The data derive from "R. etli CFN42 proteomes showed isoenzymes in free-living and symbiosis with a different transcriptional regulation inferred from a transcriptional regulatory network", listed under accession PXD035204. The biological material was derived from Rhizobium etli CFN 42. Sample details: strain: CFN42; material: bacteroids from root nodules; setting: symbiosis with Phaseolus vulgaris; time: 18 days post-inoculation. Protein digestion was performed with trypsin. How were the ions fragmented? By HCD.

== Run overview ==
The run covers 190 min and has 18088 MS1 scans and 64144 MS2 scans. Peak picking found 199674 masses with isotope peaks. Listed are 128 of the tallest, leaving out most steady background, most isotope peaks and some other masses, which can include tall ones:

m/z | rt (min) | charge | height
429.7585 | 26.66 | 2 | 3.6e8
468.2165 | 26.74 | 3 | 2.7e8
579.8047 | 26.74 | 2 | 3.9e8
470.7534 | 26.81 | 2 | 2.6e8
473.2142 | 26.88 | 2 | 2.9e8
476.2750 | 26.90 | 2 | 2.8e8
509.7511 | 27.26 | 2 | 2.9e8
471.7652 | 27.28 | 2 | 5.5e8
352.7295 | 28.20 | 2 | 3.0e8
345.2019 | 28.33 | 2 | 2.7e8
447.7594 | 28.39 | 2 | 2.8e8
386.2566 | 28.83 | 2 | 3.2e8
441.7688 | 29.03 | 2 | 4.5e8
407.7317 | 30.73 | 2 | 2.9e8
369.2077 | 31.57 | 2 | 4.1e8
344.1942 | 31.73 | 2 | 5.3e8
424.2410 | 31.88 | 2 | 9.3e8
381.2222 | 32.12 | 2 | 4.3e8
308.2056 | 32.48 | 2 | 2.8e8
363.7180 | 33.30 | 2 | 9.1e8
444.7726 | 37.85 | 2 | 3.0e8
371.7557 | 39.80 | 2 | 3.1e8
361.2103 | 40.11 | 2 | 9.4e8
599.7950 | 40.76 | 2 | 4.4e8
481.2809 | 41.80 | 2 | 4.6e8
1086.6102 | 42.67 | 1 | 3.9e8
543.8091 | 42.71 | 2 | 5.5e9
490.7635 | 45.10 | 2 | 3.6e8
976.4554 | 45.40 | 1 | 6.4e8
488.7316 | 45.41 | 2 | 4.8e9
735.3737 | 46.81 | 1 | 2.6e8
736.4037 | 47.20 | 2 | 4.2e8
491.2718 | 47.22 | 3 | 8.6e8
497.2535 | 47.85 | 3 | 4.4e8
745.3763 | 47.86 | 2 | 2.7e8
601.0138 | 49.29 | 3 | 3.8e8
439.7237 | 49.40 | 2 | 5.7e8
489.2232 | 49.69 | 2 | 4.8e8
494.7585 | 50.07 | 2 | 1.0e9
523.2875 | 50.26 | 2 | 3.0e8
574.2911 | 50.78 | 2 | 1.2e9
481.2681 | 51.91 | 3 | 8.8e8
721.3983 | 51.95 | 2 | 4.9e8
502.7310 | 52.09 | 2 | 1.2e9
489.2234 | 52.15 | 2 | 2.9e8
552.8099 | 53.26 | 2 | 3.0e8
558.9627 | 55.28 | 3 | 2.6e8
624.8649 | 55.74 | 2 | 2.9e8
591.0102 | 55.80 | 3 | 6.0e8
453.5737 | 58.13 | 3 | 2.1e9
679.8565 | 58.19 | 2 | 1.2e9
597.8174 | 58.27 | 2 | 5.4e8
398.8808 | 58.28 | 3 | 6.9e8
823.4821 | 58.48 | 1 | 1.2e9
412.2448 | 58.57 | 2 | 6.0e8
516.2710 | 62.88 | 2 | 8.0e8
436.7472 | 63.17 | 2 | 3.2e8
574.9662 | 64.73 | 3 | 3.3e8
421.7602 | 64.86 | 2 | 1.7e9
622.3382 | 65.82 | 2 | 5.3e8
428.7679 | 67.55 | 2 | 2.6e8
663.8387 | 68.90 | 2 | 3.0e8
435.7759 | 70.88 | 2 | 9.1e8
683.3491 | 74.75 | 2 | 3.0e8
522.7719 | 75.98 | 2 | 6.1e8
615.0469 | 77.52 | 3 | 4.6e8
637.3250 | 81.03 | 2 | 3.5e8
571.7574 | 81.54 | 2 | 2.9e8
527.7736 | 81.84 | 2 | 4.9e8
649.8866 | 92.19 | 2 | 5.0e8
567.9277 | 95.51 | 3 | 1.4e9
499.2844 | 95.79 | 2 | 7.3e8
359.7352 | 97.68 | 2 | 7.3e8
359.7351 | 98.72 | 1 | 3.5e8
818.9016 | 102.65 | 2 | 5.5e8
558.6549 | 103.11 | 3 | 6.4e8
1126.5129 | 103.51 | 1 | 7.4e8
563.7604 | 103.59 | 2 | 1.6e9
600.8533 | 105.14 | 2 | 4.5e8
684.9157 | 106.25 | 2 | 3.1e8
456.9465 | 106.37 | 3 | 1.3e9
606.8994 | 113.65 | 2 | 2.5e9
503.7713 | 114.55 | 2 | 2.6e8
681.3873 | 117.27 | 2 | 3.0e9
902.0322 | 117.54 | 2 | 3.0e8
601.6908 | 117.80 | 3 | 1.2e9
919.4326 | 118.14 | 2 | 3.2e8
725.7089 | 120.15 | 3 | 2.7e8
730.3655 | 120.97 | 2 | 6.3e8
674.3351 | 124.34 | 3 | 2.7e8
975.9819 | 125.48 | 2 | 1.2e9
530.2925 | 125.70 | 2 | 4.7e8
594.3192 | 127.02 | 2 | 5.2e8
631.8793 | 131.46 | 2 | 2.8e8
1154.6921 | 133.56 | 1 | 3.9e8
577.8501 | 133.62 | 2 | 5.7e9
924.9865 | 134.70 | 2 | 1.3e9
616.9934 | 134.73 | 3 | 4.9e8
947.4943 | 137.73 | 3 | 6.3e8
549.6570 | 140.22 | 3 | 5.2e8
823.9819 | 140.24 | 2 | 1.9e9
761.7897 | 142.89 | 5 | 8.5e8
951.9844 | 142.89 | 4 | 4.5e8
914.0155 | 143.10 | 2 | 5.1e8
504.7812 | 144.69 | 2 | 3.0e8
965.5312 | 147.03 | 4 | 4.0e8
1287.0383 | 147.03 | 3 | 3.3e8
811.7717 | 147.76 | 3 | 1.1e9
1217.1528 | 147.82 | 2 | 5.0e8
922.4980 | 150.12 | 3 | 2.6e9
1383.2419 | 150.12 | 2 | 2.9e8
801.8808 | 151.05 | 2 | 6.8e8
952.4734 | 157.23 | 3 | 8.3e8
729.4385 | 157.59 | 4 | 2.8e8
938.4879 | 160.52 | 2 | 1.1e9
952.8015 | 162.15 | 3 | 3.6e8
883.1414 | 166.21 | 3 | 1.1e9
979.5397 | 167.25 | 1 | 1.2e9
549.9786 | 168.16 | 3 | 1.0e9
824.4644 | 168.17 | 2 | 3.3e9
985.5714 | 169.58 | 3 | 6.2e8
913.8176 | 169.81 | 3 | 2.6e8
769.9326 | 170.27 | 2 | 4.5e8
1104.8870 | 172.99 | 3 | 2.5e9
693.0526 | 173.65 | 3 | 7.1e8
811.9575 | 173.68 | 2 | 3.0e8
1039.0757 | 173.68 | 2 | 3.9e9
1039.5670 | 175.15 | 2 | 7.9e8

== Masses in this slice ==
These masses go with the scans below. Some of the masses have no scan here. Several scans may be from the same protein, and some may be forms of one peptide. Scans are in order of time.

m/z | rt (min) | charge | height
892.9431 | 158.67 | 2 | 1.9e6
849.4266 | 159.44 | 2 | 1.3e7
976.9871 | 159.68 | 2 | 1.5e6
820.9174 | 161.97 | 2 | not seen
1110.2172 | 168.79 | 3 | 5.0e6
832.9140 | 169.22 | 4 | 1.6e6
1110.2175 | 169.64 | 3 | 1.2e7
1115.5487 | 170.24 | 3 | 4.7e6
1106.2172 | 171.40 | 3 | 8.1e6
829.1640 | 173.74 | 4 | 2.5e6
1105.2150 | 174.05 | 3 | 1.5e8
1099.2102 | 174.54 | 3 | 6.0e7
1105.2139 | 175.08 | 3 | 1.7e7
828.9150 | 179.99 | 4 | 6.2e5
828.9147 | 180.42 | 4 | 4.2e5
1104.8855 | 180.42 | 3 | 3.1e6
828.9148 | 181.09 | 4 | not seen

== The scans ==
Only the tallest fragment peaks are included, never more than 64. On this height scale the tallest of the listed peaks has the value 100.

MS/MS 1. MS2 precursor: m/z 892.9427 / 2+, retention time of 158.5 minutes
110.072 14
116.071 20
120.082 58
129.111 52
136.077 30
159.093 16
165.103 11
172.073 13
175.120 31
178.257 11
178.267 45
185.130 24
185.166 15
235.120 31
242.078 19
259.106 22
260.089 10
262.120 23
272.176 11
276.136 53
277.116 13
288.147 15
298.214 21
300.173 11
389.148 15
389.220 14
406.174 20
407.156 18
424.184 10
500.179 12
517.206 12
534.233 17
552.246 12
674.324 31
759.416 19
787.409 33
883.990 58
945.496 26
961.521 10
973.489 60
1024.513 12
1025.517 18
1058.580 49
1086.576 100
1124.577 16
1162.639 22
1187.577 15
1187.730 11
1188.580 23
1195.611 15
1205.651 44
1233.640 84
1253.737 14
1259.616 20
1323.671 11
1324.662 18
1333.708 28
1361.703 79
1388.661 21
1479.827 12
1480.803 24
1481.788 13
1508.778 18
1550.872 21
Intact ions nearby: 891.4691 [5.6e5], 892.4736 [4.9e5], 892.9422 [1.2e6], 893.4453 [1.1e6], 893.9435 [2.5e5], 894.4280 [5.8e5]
Best hit: GTSTGNRIWLFQFNGS
P(correct): 0.90
Peak identities: 1086.576 (b10), 1233.640 (b11), 1361.703 (b12), 973.489 (b9), 120.082 (F immonium), 1058.580 (a10), 1205.651 (a11), 787.409 (b8), 674.324 (b7), 1333.708 (a12), 945.496 (a9), 259.106 (y3-H2O), 406.174 (y4-H2O), 759.416 (a8), 1508.778 (b13), 407.156 (y4-NH3), 534.233 (y5-H2O), 159.093 (W immonium), 389.220 (int(LFQ)), 277.116 (y3), 552.246 (y5), 260.089 (y3-NH3), 424.184 (y4)

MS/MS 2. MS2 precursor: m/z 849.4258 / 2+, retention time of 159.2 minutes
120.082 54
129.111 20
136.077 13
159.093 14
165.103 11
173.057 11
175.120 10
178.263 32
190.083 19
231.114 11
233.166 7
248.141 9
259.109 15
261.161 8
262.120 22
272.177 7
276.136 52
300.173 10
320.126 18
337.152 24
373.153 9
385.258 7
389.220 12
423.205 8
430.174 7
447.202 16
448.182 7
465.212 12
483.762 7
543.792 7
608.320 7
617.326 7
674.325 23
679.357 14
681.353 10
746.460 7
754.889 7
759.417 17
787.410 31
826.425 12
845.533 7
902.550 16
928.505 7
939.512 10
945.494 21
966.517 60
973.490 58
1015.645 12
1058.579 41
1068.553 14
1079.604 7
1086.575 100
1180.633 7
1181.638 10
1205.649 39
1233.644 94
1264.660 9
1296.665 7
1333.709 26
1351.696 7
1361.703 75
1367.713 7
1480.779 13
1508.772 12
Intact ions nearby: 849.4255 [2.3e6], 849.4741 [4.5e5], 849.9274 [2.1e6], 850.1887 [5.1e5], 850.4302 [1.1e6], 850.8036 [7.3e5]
Compared with scan 1, this peptide measures about 87.03 Da lighter. Recurring here: scan 1's b7, b8, b9, b10, b11, b12 and b13. Shifted by that mass: that scan's y3 to 190.083 (y2 here), y4 to 337.152 (y3 here), y5 to 465.212 (y4 here).
Best hit: GTSTGNRIWLFQFNG
P(correct): 0.99
Peak identities: 1086.575 (b10), 1233.644 (b11), 1361.703 (b12), 973.490 (b9), 120.082 (F immonium), 276.136 (int(FQ)), 1058.579 (a10), 1205.649 (a11), 787.410 (b8), 1333.709 (a12), 337.152 (y3), 674.325 (b7), 262.120 (int(FN)), 945.494 (a9), 190.083 (y2), 320.126 (y3-NH3), 759.417 (a8), 447.202 (y4-H2O), 159.093 (W immonium), 1480.779 (a13), 1508.772 (b13), 389.220 (int(LFQ)), 465.212 (y4), 173.057 (y2-NH3), 681.353 (b12²⁺), 300.173 (int(IW)), 1181.638 (y9 iso1), 248.141 (int(FQ-CO)), 261.161 (int(LF)), 423.205 (int(FQF)), 1180.633 (y9), 272.177 (int(IW-CO)), 754.889 (b13²⁺), 1351.696 (y11), 617.326 (b11²⁺), 448.182 (y4-NH3), 608.320 (b11-H2O²⁺), 233.166 (int(LF-CO)), 543.792 (b10²⁺)

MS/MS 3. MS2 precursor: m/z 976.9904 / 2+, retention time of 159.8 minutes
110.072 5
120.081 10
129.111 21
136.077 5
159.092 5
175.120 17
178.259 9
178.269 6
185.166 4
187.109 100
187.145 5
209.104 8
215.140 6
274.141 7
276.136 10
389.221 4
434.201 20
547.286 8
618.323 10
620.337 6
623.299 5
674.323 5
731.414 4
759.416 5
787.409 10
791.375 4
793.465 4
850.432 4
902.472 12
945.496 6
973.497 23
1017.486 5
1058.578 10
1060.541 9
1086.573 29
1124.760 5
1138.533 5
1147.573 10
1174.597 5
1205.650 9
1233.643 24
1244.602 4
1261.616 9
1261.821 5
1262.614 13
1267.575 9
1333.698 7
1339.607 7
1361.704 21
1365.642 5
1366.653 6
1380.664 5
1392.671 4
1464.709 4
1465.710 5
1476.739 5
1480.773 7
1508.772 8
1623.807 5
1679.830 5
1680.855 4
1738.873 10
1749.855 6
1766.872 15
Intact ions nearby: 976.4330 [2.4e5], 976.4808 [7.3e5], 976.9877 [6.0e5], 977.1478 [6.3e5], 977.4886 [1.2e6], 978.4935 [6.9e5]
Relative to scan 1, the neutral mass is about 168.10 Da heavier. The peaks in common include scan 1's b7, b8, b9, b10, b11, b12 and b13.
Best hit: GTSTGNRIWLFQFNGSPA
P(correct): 0.99
Peak identities: 187.109 (y2), 1086.573 (b10), 1233.643 (b11), 973.497 (b9), 1361.704 (b12), 1766.872 (b16), 1262.614 (y11-NH3), 1058.578 (a10), 276.136 (int(FQ)), 1738.873 (a16), 787.409 (b8), 120.081 (F immonium), 1205.650 (a11), 1508.772 (b13), 1333.698 (a12), 1480.773 (a13), 274.141 (y3), 945.496 (a9), 1749.855 (b16-NH3), 759.416 (a8), 674.323 (b7), 159.092 (W immonium), 1679.830 (b15), 389.221 (int(LFQ))

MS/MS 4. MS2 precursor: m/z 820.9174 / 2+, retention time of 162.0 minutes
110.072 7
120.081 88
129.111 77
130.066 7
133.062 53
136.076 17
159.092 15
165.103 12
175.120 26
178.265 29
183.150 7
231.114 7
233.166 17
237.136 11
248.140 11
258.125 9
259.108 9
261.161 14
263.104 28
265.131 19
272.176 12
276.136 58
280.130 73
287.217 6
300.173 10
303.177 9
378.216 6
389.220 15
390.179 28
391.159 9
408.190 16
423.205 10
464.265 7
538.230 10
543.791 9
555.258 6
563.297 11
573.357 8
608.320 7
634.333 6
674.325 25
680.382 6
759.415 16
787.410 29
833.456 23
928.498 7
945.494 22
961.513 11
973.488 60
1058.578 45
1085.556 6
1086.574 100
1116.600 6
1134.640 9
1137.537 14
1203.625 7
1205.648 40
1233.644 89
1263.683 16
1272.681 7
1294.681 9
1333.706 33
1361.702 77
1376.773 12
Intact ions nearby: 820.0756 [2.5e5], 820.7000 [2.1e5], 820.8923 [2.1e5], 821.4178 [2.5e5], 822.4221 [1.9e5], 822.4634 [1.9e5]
Against scan 2, the neutral mass is about 57.02 Da lighter. Shared peaks include that scan's b7, b8, b9, b10, b10²⁺, b11 and b12. Shifted by that mass: scan 2's y2 to 133.062 (y1 here), y3 to 280.130 (y2 here), y4 to 408.190 (y3 here), y11 to 1294.681 (y10 here).
Best hit: GTSTGNRIWLFQFN
P(correct): 0.99
Peak identities: 1086.574 (b10), 1233.644 (b11), 120.081 (F immonium), 1361.702 (b12), 280.130 (y2), 973.488 (b9), 276.136 (int(FQ)), 133.062 (y1), 1058.578 (a10), 1205.648 (a11), 1333.706 (a12), 787.410 (b8), 390.179 (y3-H2O), 263.104 (y2-NH3), 674.325 (b7), 945.494 (a9), 233.166 (int(LF-CO)), 408.190 (y3), 759.415 (a8), 159.092 (W immonium), 389.220 (int(LFQ)), 261.161 (int(LF)), 272.176 (int(IW-CO)), 248.140 (int(FQ-CO)), 300.173 (int(IW)), 538.230 (y4-NH3), 423.205 (int(FQF)), 1294.681 (y10), 391.159 (y3-NH3), 543.791 (b10²⁺), 608.320 (b11-H2O²⁺), 555.258 (y4)

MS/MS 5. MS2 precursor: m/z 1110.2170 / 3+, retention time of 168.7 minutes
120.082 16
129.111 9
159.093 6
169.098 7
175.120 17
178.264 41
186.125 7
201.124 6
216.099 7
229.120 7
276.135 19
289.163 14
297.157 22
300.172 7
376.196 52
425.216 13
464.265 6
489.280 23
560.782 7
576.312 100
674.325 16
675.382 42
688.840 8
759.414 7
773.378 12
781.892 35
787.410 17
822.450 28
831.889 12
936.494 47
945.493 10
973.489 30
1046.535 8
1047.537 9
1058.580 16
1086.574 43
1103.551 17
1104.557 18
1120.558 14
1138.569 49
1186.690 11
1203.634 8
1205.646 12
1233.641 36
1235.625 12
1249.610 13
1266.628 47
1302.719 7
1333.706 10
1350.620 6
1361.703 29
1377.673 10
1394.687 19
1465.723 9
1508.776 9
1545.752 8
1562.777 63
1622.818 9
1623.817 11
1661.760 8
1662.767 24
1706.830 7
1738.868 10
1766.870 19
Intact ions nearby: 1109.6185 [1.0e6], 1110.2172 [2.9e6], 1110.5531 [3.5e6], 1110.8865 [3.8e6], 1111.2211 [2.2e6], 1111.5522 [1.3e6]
Against scan 3, the neutral mass is about 1375.66 Da heavier. The peaks in common include that scan's b7, b8, b9, b10, b11, b12, b13 and b16. Moved by the same mass: scan 3's y2 to 1562.777 (y13 here).
Best hit: GTSTGNRIWLFQFNGSPAQQW[Oxidation]NFVSLSNR
P(correct): 0.90
Peak identities: 576.312 (y5), 1562.777 (y13), 376.196 (y3), 1138.569 (y9), 1266.628 (y10), 936.494 (y8), 1086.574 (b10), 675.382 (y6), 1233.641 (b11), 781.892 (y13²⁺), 973.489 (b9), 1361.703 (b12), 822.450 (y7), 489.280 (y4), 297.157 (int(PAQ)), 1394.687 (y11), 1766.870 (b16), 276.135 (int(FQ)), 787.410 (b8), 175.120 (y1), 1058.580 (a10), 674.325 (b7), 120.082 (F immonium), 1120.558 (y9-H2O), 289.163 (y2), 425.216 (int(PAQQ)), 1249.610 (y10-NH3), 773.378 (y13-NH3²⁺), 1205.646 (a11), 1623.817 (b14 iso1), 945.493 (a9), 1377.673 (y11-NH3), 1738.868 (a16), 1333.706 (a12), 1508.776 (b13), 1465.723 (y12), 1622.818 (b14), 1545.752 (y13-NH3), 688.840 (y11-H2O²⁺), 169.098 (int(PA)), 1706.830 (y15), 759.414 (a8), 560.782 (y9-H2O²⁺), 300.172 (int(IW)), 201.124 (int(SL)), 159.093 (W immonium)

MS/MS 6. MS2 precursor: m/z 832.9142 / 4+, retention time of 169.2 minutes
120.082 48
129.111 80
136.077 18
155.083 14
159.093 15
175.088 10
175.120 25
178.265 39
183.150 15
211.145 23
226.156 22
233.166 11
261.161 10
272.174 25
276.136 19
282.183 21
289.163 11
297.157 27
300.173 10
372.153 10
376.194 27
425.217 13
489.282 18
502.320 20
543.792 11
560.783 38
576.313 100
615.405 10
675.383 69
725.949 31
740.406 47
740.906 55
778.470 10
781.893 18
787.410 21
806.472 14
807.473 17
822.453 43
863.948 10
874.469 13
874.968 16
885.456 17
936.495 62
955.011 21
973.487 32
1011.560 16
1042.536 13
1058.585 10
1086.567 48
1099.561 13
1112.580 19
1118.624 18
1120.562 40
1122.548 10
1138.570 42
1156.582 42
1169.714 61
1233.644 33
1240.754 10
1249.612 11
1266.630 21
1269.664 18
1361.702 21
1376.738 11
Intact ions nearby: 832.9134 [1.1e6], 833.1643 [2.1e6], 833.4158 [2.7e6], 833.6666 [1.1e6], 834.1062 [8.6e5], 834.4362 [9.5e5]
Same neutral mass as scan 5, in a different charge state and at about the same time. Shared peaks include that scan's y4, y5, y6, y7, y8, y9, y10 and y13²⁺.
Best hit: GTSTGNRIWLFQFNGSPAQQW[Oxidation]NFVSLSNR
P(correct): 0.75
Next best: something else (confidence 0.25)
Peak identities: 576.313 (y5), 675.383 (y6), 936.495 (y8), 1086.567 (b10), 120.082 (F immonium), 822.453 (y7), 1138.570 (y9), 1120.562 (y9-H2O), 560.783 (y9-H2O²⁺), 1233.644 (b11), 973.487 (b9), 297.157 (int(PAQ)), 376.194 (y3), 175.120 (y1), 1266.630 (y10), 787.410 (b8), 1361.702 (b12), 276.136 (int(FQ)), 781.893 (y13²⁺), 489.282 (y4), 159.093 (W immonium), 425.217 (int(PAQQ)), 543.792 (b10²⁺), 1249.612 (y10-NH3), 289.163 (y2), 233.166 (int(LF-CO)), 1058.585 (a10), 300.173 (int(IW)), 261.161 (int(LF))

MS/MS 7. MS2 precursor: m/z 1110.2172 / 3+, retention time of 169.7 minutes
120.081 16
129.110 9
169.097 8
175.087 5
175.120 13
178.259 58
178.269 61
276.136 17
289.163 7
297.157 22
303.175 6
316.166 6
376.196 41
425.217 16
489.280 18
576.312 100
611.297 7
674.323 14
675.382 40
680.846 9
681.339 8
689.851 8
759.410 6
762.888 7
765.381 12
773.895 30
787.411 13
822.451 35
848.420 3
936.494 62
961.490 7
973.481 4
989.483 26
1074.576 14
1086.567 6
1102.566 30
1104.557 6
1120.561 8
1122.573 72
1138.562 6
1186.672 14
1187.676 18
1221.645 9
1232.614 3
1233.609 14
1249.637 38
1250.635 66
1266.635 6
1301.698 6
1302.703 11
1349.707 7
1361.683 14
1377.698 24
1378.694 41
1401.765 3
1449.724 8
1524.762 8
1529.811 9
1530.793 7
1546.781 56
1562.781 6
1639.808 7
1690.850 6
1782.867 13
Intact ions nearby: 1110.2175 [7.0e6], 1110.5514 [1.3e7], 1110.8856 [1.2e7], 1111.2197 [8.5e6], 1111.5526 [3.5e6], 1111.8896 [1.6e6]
Same precursor as scan 5. A modification may sit on another residue here, which would move the fragments between the two sites. The peaks in common include scan 5's y1, y2, y3, y4, y5, y6, y7 and y8.
Best hit: GTSTGNRIW[Oxidation]LFQFNGSPAQQWNFVSLSNR
P(correct): 0.75
Next best: something else (confidence 0.25)
Peak identities: 576.312 (y5), 1122.573 (y9), 1250.635 (y10), 936.494 (y8), 1546.781 (y13), 1378.694 (y11), 376.196 (y3), 675.382 (y6), 1249.637 (b11), 822.451 (y7), 1102.566 (b10), 773.895 (y13²⁺), 989.483 (b9), 1377.698 (b12), 297.157 (int(PAQ)), 489.280 (y4), 276.136 (int(FQ)), 120.081 (F immonium), 425.217 (int(PAQQ)), 1074.576 (a10), 674.323 (b7), 1233.609 (y10-NH3), 1782.867 (b16), 787.411 (b8), 175.120 (y1), 765.381 (y13-NH3²⁺), 1221.645 (a11), 680.846 (b12-NH3²⁺), 1524.762 (b13), 1449.724 (y12), 689.851 (y11²⁺), 681.339 (y11-NH3²⁺), 169.097 (int(PA)), 289.163 (y2), 611.297 (int(PAQQW)), 961.490 (a9), 762.888 (b13²⁺), 1349.707 (a12), 316.166 (int(IW[Oxidation])), 1690.850 (y15), 759.410 (a8), 1232.614 (b11-NH3), 848.420 (b15²⁺)

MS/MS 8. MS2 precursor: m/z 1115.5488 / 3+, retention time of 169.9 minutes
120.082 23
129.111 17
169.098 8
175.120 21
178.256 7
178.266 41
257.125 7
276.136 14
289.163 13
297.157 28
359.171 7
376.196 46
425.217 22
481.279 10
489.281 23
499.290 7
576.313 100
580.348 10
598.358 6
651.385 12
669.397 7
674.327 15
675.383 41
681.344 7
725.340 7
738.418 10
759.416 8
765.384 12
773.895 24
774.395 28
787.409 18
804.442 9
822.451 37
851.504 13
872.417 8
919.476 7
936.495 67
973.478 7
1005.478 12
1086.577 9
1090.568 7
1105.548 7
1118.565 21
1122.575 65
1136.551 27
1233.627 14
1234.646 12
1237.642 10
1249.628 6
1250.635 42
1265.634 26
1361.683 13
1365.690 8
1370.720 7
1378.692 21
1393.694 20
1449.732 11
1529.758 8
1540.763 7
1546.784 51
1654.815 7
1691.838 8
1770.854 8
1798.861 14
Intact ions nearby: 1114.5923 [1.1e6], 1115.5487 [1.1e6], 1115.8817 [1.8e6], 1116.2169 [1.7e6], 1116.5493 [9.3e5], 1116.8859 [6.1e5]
Against scan 5, the neutral mass is about 16.00 Da heavier. Recurring here: that scan's y1, y2, y3, y4, y5, y6, y7 and y8.
Best hit: GTSTGNRIW[Dioxidation]LFQFNGSPAQQWNFVSLSNR
P(correct): 0.90
Peak identities: 576.313 (y5), 936.495 (y8), 1122.575 (y9), 1546.784 (y13), 376.196 (y3), 1250.635 (y10), 675.383 (y6), 822.451 (y7), 297.157 (int(PAQ)), 774.395 (y13²⁺ iso1), 1265.634 (b11), 773.895 (y13²⁺), 120.082 (F immonium), 489.281 (y4), 425.217 (int(PAQQ)), 1378.692 (y11), 1118.565 (b10), 175.120 (y1), 1393.694 (b12), 787.409 (b8), 674.327 (b7), 276.136 (int(FQ)), 1798.861 (b16), 289.163 (y2), 765.384 (y13-NH3²⁺), 1005.478 (b9), 1449.732 (y12), 1237.642 (a11), 804.442 (y7-H2O), 1529.758 (y13-NH3), 169.098 (int(PA)), 1770.854 (a16), 1365.690 (a12), 759.416 (a8), 1090.568 (a10), 725.340 (int(PAQQWN)), 1654.815 (b14), 919.476 (y8-NH3), 257.125 (int(QQ)), 1540.763 (b13), 359.171 (y3-NH3), 1105.548 (y9-NH3)

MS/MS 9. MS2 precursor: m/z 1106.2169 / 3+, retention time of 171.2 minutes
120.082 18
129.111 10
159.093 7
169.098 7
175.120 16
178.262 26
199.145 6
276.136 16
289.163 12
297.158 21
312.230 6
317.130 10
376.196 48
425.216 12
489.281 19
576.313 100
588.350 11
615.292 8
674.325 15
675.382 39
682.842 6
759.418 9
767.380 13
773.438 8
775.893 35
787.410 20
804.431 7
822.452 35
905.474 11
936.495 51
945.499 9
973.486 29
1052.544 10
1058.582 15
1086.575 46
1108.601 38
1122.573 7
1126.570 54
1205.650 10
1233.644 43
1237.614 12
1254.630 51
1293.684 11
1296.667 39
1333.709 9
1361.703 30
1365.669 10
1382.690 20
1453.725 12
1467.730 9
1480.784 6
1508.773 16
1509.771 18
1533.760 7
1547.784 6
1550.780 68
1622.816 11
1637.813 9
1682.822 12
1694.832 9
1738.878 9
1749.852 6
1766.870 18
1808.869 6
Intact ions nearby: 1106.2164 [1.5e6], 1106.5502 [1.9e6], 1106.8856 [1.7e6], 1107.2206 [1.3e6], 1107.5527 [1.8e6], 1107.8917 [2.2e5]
Against scan 5, the neutral mass is about 12.00 Da lighter. Recurring here: that scan's y1, y2, y3, y4, y5, y6, y7 and y8. Shifted by that mass: scan 5's y9 to 1126.570, y10 to 1254.630, y11 to 1382.690, y12 to 1453.725, y13 to 1550.780.
Best hit: GTSTGNRIWLFQFNGSPAQQW[Trp->Kynurenin]NFVSLSNR
P(correct): 0.90
Peak identities: 576.313 (y5), 1550.780 (y13), 1126.570 (y9), 936.495 (y8), 1254.630 (y10), 376.196 (y3), 1086.575 (b10), 1233.644 (b11), 675.382 (y6), 822.452 (y7), 775.893 (y13²⁺), 1361.703 (b12), 973.486 (b9), 297.158 (int(PAQ)), 1382.690 (y11), 787.410 (b8), 489.281 (y4), 120.082 (F immonium), 1766.870 (b16), 1509.771 (b13 iso1), 175.120 (y1), 1508.773 (b13), 276.136 (int(FQ)), 1058.582 (a10), 674.325 (b7), 767.380 (y13-NH3²⁺), 425.216 (int(PAQQ)), 1453.725 (y12), 289.163 (y2), 1622.816 (b14), 1365.669 (y11-NH3), 1205.650 (a11), 945.499 (a9), 759.418 (a8), 1333.709 (a12), 1694.832 (y15), 1637.813 (y14), 1738.878 (a16), 615.292 (int(PAQQW[Trp->Kynurenin])), 1533.760 (y13-NH3), 159.093 (W immonium), 169.098 (int(PA)), 1749.852 (b16-NH3), 1480.784 (a13), 682.842 (y11-H2O²⁺), 1808.869 (y16)

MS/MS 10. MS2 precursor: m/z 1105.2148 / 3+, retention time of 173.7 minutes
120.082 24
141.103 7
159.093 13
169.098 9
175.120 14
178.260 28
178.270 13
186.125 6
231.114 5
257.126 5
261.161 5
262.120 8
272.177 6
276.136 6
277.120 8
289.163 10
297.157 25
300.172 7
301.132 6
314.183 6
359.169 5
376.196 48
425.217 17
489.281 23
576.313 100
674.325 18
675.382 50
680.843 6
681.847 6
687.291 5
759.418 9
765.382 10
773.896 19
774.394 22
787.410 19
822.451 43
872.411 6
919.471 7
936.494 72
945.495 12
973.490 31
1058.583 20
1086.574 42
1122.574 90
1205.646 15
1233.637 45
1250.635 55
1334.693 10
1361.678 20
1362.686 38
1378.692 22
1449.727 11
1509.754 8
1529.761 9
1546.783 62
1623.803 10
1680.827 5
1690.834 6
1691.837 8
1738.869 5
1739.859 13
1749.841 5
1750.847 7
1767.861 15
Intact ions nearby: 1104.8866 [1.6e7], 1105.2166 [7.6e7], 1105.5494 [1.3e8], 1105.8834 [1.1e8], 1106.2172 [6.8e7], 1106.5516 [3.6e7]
Compared with scan 9, this peptide measures about 3.01 Da lighter. Recurring here: that scan's y1, y2, y3, y4, y5, y6, y7 and y8.
Best hit: GTSTGNRIWLFQ[Deamidated]FNGSPAQQWNFVSLSNR
P(correct): 0.99
Peak identities: 576.313 (y5), 1122.574 (y9), 936.494 (y8), 1546.783 (y13), 1250.635 (y10), 675.382 (y6), 376.196 (y3), 1233.637 (b11), 822.451 (y7), 1086.574 (b10), 1362.686 (b12), 973.490 (b9), 297.157 (int(PAQ)), 120.082 (F immonium), 489.281 (y4), 774.394 (y13²⁺ iso1), 1378.692 (y11), 1361.678 (y11-NH3), 1058.583 (a10), 773.896 (y13²⁺), 787.410 (b8), 674.325 (b7), 425.217 (int(PAQQ)), 1767.861 (b16), 1205.646 (a11), 175.120 (y1), 1739.859 (a16), 159.093 (W immonium), 945.495 (a9), 1449.727 (y12), 289.163 (y2), 1334.693 (a12), 1623.803 (b14), 765.382 (y13-NH3²⁺), 759.418 (a8), 169.098 (int(PA)), 1529.761 (y13-NH3), 1509.754 (b13), 277.120 (int(FQ[Deamidated])), 1691.837 (y15 iso1), 262.120 (int(FN)), 141.103 (int(PA-CO)), 919.471 (y8-NH3), 300.172 (int(IW)), 1750.847 (b16-H2O iso1), 1690.834 (y15), 272.177 (int(IW-CO)), 301.132 (int(WN)), 681.847 (b12²⁺), 680.843 (y11-H2O²⁺), 1749.841 (b16-H2O), 359.169 (y3-NH3), 1680.827 (b15), 257.126 (int(QQ)), 261.161 (int(LF))

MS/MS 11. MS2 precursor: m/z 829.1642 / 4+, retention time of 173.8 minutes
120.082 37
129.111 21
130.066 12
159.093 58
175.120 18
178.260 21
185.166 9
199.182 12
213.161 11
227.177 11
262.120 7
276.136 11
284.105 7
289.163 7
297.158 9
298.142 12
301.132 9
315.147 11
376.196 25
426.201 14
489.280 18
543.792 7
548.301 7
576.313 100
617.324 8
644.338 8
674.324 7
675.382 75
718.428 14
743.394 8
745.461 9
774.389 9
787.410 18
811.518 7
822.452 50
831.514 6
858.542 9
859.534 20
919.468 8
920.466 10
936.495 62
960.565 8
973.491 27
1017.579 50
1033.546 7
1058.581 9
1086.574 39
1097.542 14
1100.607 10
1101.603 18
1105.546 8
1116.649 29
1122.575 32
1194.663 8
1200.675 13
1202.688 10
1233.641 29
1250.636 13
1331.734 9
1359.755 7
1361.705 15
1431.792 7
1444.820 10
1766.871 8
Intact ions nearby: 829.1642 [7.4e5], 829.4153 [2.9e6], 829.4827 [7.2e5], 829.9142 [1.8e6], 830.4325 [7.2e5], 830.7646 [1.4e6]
Best hit: GTSTGNRIWLFQFNGSPAQQWNFVSLSNR as its M+1 isotope
P(correct): 0.45
Next best: GTSTGNRIWLFQFNGSPAQ[Deamidated]QWNFVSLSNR (confidence 0.30); GTSTGNRIWLFQFN[Deamidated]GSPAQQWNFVSLSNR (confidence 0.05); something else (confidence 0.20)
Peak identities under the best match: 576.313 (y5), 675.382 (y6), 936.495 (y8), 159.093 (W immonium), 822.452 (y7), 1086.574 (b10), 120.082 (F immonium), 1122.575 (y9), 1233.641 (b11), 973.491 (b9), 376.196 (y3), 489.280 (y4), 787.410 (b8), 175.120 (y1), 1361.705 (b12), 1250.636 (y10), 276.136 (int(FQ)), 315.147 (int(QW)), 920.466 (y8-NH3 iso1), 1058.581 (a10), 297.158 (int(PAQ)), 301.132 (int(WN)), 919.468 (y8-NH3), 1766.871 (b16), 617.324 (b11²⁺), 1105.546 (y9-NH3), 289.163 (y2), 674.324 (b7), 543.792 (b10²⁺), 262.120 (int(FN))

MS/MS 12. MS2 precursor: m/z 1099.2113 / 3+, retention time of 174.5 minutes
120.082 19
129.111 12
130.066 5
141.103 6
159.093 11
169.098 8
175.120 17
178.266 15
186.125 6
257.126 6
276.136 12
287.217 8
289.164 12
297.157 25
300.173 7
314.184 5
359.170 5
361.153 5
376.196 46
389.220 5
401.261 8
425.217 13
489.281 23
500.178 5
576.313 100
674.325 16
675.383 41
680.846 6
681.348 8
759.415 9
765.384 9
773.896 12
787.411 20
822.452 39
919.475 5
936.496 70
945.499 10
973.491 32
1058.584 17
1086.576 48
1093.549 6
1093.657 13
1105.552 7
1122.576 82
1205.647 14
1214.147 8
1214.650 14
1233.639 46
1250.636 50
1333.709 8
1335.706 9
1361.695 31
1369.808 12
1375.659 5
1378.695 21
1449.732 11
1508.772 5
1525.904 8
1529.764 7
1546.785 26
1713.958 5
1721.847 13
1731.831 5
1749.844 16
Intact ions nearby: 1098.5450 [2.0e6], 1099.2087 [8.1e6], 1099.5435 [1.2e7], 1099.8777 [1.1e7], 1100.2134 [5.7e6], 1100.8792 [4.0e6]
Against scan 10, this peptide measures about 18.01 Da lighter. Shared peaks include that scan's y7, y8, y9, y10, y11, y12, y13 and y13²⁺. Shifted by that mass: that scan's b16 to 1749.844.
Best hit: GTSTGNRIWLFQFN[Ammonia-loss]GSPAQQWNFVSLSNR
P(correct): 0.70
Next best: something else (confidence 0.30)
Peak identities: 576.313 (y5), 1122.576 (y9), 936.496 (y8), 1250.636 (y10), 1086.576 (b10), 1233.639 (b11), 376.196 (y3), 675.383 (y6), 822.452 (y7), 973.491 (b9), 1361.695 (b12), 1546.785 (y13), 297.157 (int(PAQ)), 489.281 (y4), 1378.695 (y11), 787.411 (b8), 120.082 (F immonium), 175.120 (y1), 1058.584 (a10), 1749.844 (b16), 674.325 (b7), 1205.647 (a11), 1721.847 (a16), 425.217 (int(PAQQ)), 773.896 (y13²⁺), 289.164 (y2), 276.136 (int(FQ)), 159.093 (W immonium), 1449.732 (y12), 945.499 (a9), 759.415 (a8), 765.384 (y13-NH3²⁺), 169.098 (int(PA)), 1333.709 (a12), 681.348 (y11-H2O²⁺ iso1), 1529.764 (y13-NH3), 1105.552 (y9-NH3), 300.173 (int(IW)), 680.846 (y11-H2O²⁺), 257.126 (int(QQ)), 141.103 (int(PA-CO)), 919.475 (y8-NH3), 1508.772 (b13), 1731.831 (b16-H2O), 359.170 (y3-NH3), 389.220 (int(LFQ))

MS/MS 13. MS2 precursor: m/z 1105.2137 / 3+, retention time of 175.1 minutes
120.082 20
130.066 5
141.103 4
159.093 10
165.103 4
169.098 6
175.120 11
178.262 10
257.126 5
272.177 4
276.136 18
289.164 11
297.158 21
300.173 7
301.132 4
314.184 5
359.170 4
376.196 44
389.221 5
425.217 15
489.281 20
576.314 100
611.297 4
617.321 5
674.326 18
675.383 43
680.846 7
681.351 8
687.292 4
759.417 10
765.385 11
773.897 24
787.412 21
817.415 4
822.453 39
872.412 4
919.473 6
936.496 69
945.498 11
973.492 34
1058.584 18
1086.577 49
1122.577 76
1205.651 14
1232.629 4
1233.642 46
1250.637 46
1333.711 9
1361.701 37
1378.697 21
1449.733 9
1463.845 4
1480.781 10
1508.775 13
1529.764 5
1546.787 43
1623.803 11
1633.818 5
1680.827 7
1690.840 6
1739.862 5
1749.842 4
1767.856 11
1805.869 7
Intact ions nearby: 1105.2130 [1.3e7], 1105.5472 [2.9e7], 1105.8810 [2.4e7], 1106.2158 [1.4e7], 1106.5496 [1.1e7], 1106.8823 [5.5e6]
The same precursor as scan 10. A modification may sit on another residue here, which would move the fragments between the two sites. Shared peaks include that scan's y8, y9, y10, y11, y12, y13, y13²⁺ and y15.
Best hit: GTSTGNRIWLFQFN[Deamidated]GSPAQQWNFVSLSNR
P(correct): 0.99
Peak identities: 576.314 (y5), 1122.577 (y9), 936.496 (y8), 1086.577 (b10), 1233.642 (b11), 1250.637 (y10), 376.196 (y3), 675.383 (y6), 1546.787 (y13), 822.453 (y7), 1361.701 (b12), 973.492 (b9), 773.897 (y13²⁺), 787.412 (b8), 1378.697 (y11), 297.158 (int(PAQ)), 489.281 (y4), 120.082 (F immonium), 1058.584 (a10), 276.136 (int(FQ)), 674.326 (b7), 425.217 (int(PAQQ)), 1205.651 (a11), 1508.775 (b13), 1623.803 (b14), 765.385 (y13-NH3²⁺), 289.164 (y2), 1767.856 (b16), 175.120 (y1), 945.498 (a9), 1480.781 (a13), 759.417 (a8), 159.093 (W immonium), 1449.733 (y12), 1333.711 (a12), 681.351 (b12²⁺), 1680.827 (b15), 300.173 (int(IW)), 1805.869 (y16), 680.846 (y11-H2O²⁺), 1690.840 (y15), 169.098 (int(PA)), 919.473 (y8-NH3), 1529.764 (y13-NH3), 1633.818 (y14), 257.126 (int(QQ)), 389.221 (int(LFQ)), 1739.862 (a16), 617.321 (b11²⁺), 141.103 (int(PA-CO)), 272.177 (int(IW-CO)), 611.297 (int(PAQQW)), 817.415 (y14²⁺), 359.170 (y3-NH3), 301.132 (int(WN)), 1232.629 (y10-H2O), 1749.842 (b16-H2O)

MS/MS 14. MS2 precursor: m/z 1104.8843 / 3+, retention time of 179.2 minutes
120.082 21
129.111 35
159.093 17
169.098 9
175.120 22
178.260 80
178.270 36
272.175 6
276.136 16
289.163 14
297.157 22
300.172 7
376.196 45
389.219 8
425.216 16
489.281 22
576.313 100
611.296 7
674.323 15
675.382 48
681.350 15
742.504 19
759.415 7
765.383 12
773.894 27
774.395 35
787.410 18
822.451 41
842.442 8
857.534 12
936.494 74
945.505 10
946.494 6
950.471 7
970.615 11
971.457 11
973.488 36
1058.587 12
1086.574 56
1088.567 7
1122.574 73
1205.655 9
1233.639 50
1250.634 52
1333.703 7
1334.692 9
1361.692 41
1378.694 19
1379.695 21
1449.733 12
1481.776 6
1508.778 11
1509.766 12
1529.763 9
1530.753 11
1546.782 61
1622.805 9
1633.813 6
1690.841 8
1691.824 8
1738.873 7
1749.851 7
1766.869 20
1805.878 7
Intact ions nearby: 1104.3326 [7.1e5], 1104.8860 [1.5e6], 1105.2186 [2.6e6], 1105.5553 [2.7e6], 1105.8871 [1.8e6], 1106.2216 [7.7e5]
Compared with scan 13, this peptide measures about 0.99 Da lighter. The peaks in common include that scan's y9, y10, y11, y12, y13, y13²⁺, y14 and y15. Shifted by that mass: that scan's b14 to 1622.805, b16 to 1766.869.
Best hit: GTSTGNRIWLFQFNGSPAQQWNFVSLSNR
P(correct): 0.99
Peak identities: 576.313 (y5), 936.494 (y8), 1122.574 (y9), 1546.782 (y13), 1086.574 (b10), 1250.634 (y10), 1233.639 (b11), 675.382 (y6), 376.196 (y3), 822.451 (y7), 1361.692 (b12), 973.488 (b9), 774.395 (y13²⁺ iso1), 773.894 (y13²⁺), 297.157 (int(PAQ)), 489.281 (y4), 175.120 (y1), 120.082 (F immonium), 1379.695 (y11 iso1), 1766.869 (b16), 1378.694 (y11), 787.410 (b8), 159.093 (W immonium), 425.216 (int(PAQQ)), 276.136 (int(FQ)), 681.350 (b12²⁺), 674.323 (b7), 289.163 (y2), 1449.733 (y12), 765.383 (y13-NH3²⁺), 1508.778 (b13), 1205.655 (a11), 1529.763 (y13-NH3), 169.098 (int(PA)), 1622.805 (b14), 1690.841 (y15), 389.219 (int(LFQ)), 1333.703 (a12), 1738.873 (a16), 300.172 (int(IW)), 759.415 (a8), 1749.851 (b16-NH3), 611.296 (int(PAQQW)), 1633.813 (y14), 272.175 (int(IW-CO))

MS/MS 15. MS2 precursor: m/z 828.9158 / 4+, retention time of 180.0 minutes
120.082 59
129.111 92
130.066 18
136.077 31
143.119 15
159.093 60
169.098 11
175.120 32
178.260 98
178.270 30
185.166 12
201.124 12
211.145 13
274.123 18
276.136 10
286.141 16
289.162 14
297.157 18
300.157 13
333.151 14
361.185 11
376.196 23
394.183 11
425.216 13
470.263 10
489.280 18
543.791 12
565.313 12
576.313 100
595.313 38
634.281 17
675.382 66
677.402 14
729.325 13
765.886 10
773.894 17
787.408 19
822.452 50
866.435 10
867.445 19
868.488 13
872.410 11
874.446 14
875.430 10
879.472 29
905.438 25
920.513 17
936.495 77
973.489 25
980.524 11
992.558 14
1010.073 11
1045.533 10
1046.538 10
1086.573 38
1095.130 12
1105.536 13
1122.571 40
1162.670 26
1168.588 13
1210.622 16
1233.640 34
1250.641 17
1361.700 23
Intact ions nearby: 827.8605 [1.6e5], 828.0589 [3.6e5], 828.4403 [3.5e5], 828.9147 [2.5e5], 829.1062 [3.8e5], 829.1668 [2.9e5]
The same neutral mass as scan 14, in a different charge state. The peaks in common include scan 14's y4, y5, y6, y7, y8, y9, y10 and y13²⁺.
Best hit: GTSTGNRIWLFQFNGSPAQQWNFVSLSNR
P(correct): 0.99
Peak identities: 576.313 (y5), 936.495 (y8), 675.382 (y6), 159.093 (W immonium), 120.082 (F immonium), 822.452 (y7), 1122.571 (y9), 1086.573 (b10), 1233.640 (b11), 175.120 (y1), 973.489 (b9), 376.196 (y3), 1361.700 (b12), 787.408 (b8), 297.157 (int(PAQ)), 489.280 (y4), 1250.641 (y10), 773.894 (y13²⁺), 289.162 (y2), 425.216 (int(PAQQ)), 543.791 (b10²⁺), 201.124 (int(SL)), 169.098 (int(PA)), 875.430 (b16-NH3²⁺), 276.136 (int(FQ))

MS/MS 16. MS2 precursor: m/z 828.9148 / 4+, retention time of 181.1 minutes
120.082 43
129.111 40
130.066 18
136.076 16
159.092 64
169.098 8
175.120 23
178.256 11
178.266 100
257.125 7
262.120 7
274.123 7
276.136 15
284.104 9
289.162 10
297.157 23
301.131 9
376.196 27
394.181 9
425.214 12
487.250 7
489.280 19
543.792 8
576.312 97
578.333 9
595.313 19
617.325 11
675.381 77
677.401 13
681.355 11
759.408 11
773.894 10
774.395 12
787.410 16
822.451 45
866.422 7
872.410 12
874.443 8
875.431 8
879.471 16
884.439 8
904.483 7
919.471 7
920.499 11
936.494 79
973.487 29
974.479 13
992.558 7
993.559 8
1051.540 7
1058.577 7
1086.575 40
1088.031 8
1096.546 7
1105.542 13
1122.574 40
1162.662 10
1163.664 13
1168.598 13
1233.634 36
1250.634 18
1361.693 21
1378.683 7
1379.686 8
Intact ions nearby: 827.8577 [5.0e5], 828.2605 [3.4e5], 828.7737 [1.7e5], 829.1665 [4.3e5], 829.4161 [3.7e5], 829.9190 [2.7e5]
Same neutral mass as scan 14, at another charge, but 2 min later. Shared peaks include scan 14's y5, y6, y7, y8, y9, y10, y11 and y13²⁺.
Best hit: GTSTGNRIWLFQFNGSPAQQWNFVSLSNR
P(correct): 0.99
Peak identities: 576.312 (y5), 936.494 (y8), 675.381 (y6), 159.092 (W immonium), 822.451 (y7), 120.082 (F immonium), 1086.575 (b10), 1122.574 (y9), 1233.634 (b11), 973.487 (b9), 376.196 (y3), 297.157 (int(PAQ)), 175.120 (y1), 1361.693 (b12), 489.280 (y4), 1250.634 (y10), 787.410 (b8), 276.136 (int(FQ)), 1105.542 (y9-NH3), 774.395 (y13²⁺ iso1), 425.214 (int(PAQQ)), 617.325 (b11²⁺), 681.355 (b12²⁺), 773.894 (y13²⁺), 289.162 (y2), 301.131 (int(WN)), 543.792 (b10²⁺), 875.431 (b16-NH3²⁺), 1379.686 (y11 iso1), 169.098 (int(PA)), 1058.577 (a10), 919.471 (y8-NH3), 1378.683 (y11), 262.120 (int(FN)), 487.250 (b9²⁺), 257.125 (int(QQ))

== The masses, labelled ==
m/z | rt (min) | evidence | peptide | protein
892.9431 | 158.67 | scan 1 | GTSTGNRIWLFQFNGS | Hypothetical conserved protein (Q2K2M2)
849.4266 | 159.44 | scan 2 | GTSTGNRIWLFQFNG | Hypothetical conserved protein (Q2K2M2)
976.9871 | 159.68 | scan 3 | GTSTGNRIWLFQFNGSPA | Hypothetical conserved protein (Q2K2M2)
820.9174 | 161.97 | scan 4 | GTSTGNRIWLFQFN | Hypothetical conserved protein (Q2K2M2)
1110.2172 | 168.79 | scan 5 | GTSTGNRIWLFQFNGSPAQQW[Oxidation]NFVSLSNR | Hypothetical conserved protein (Q2K2M2)
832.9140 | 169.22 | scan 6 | GTSTGNRIWLFQFNGSPAQQW[Oxidation]NFVSLSNR (uncertain) | Hypothetical conserved protein (Q2K2M2), if the peptide is right
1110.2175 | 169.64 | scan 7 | GTSTGNRIW[Oxidation]LFQFNGSPAQQWNFVSLSNR (uncertain) | Hypothetical conserved protein (Q2K2M2), if the peptide is right
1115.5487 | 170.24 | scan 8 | GTSTGNRIW[Dioxidation]LFQFNGSPAQQWNFVSLSNR | Hypothetical conserved protein (Q2K2M2)
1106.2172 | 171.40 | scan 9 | GTSTGNRIWLFQFNGSPAQQW[Trp->Kynurenin]NFVSLSNR | Hypothetical conserved protein (Q2K2M2)
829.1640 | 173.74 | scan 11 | GTSTGNRIWLFQFNGSPAQQWNFVSLSNR as its M+1 isotope (modification uncertain) | Hypothetical conserved protein (Q2K2M2)
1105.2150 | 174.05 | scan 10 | GTSTGNRIWLFQ[Deamidated]FNGSPAQQWNFVSLSNR | Hypothetical conserved protein (Q2K2M2)
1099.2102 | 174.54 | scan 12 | GTSTGNRIWLFQFN[Ammonia-loss]GSPAQQWNFVSLSNR (uncertain) | Hypothetical conserved protein (Q2K2M2), if the peptide is right
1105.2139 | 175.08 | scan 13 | GTSTGNRIWLFQFN[Deamidated]GSPAQQWNFVSLSNR | Hypothetical conserved protein (Q2K2M2)
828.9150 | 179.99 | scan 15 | GTSTGNRIWLFQFNGSPAQQWNFVSLSNR | Hypothetical conserved protein (Q2K2M2)
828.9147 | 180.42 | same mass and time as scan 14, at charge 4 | GTSTGNRIWLFQFNGSPAQQWNFVSLSNR | Hypothetical conserved protein (Q2K2M2)
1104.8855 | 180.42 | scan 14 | GTSTGNRIWLFQFNGSPAQQWNFVSLSNR | Hypothetical conserved protein (Q2K2M2)
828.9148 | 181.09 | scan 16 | GTSTGNRIWLFQFNGSPAQQWNFVSLSNR | Hypothetical conserved protein (Q2K2M2)

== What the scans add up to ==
- Scans 1, 2, 3, 4, 5, 8, 9, 10, 11, 13, 14, 15 and 16: 5 peptides of Hypothetical conserved protein (RHE_PA00136, Q2K2M2). These scans cover residues 112-140 of its 150 residues. Scans 6, 7 and 12 may belong here too.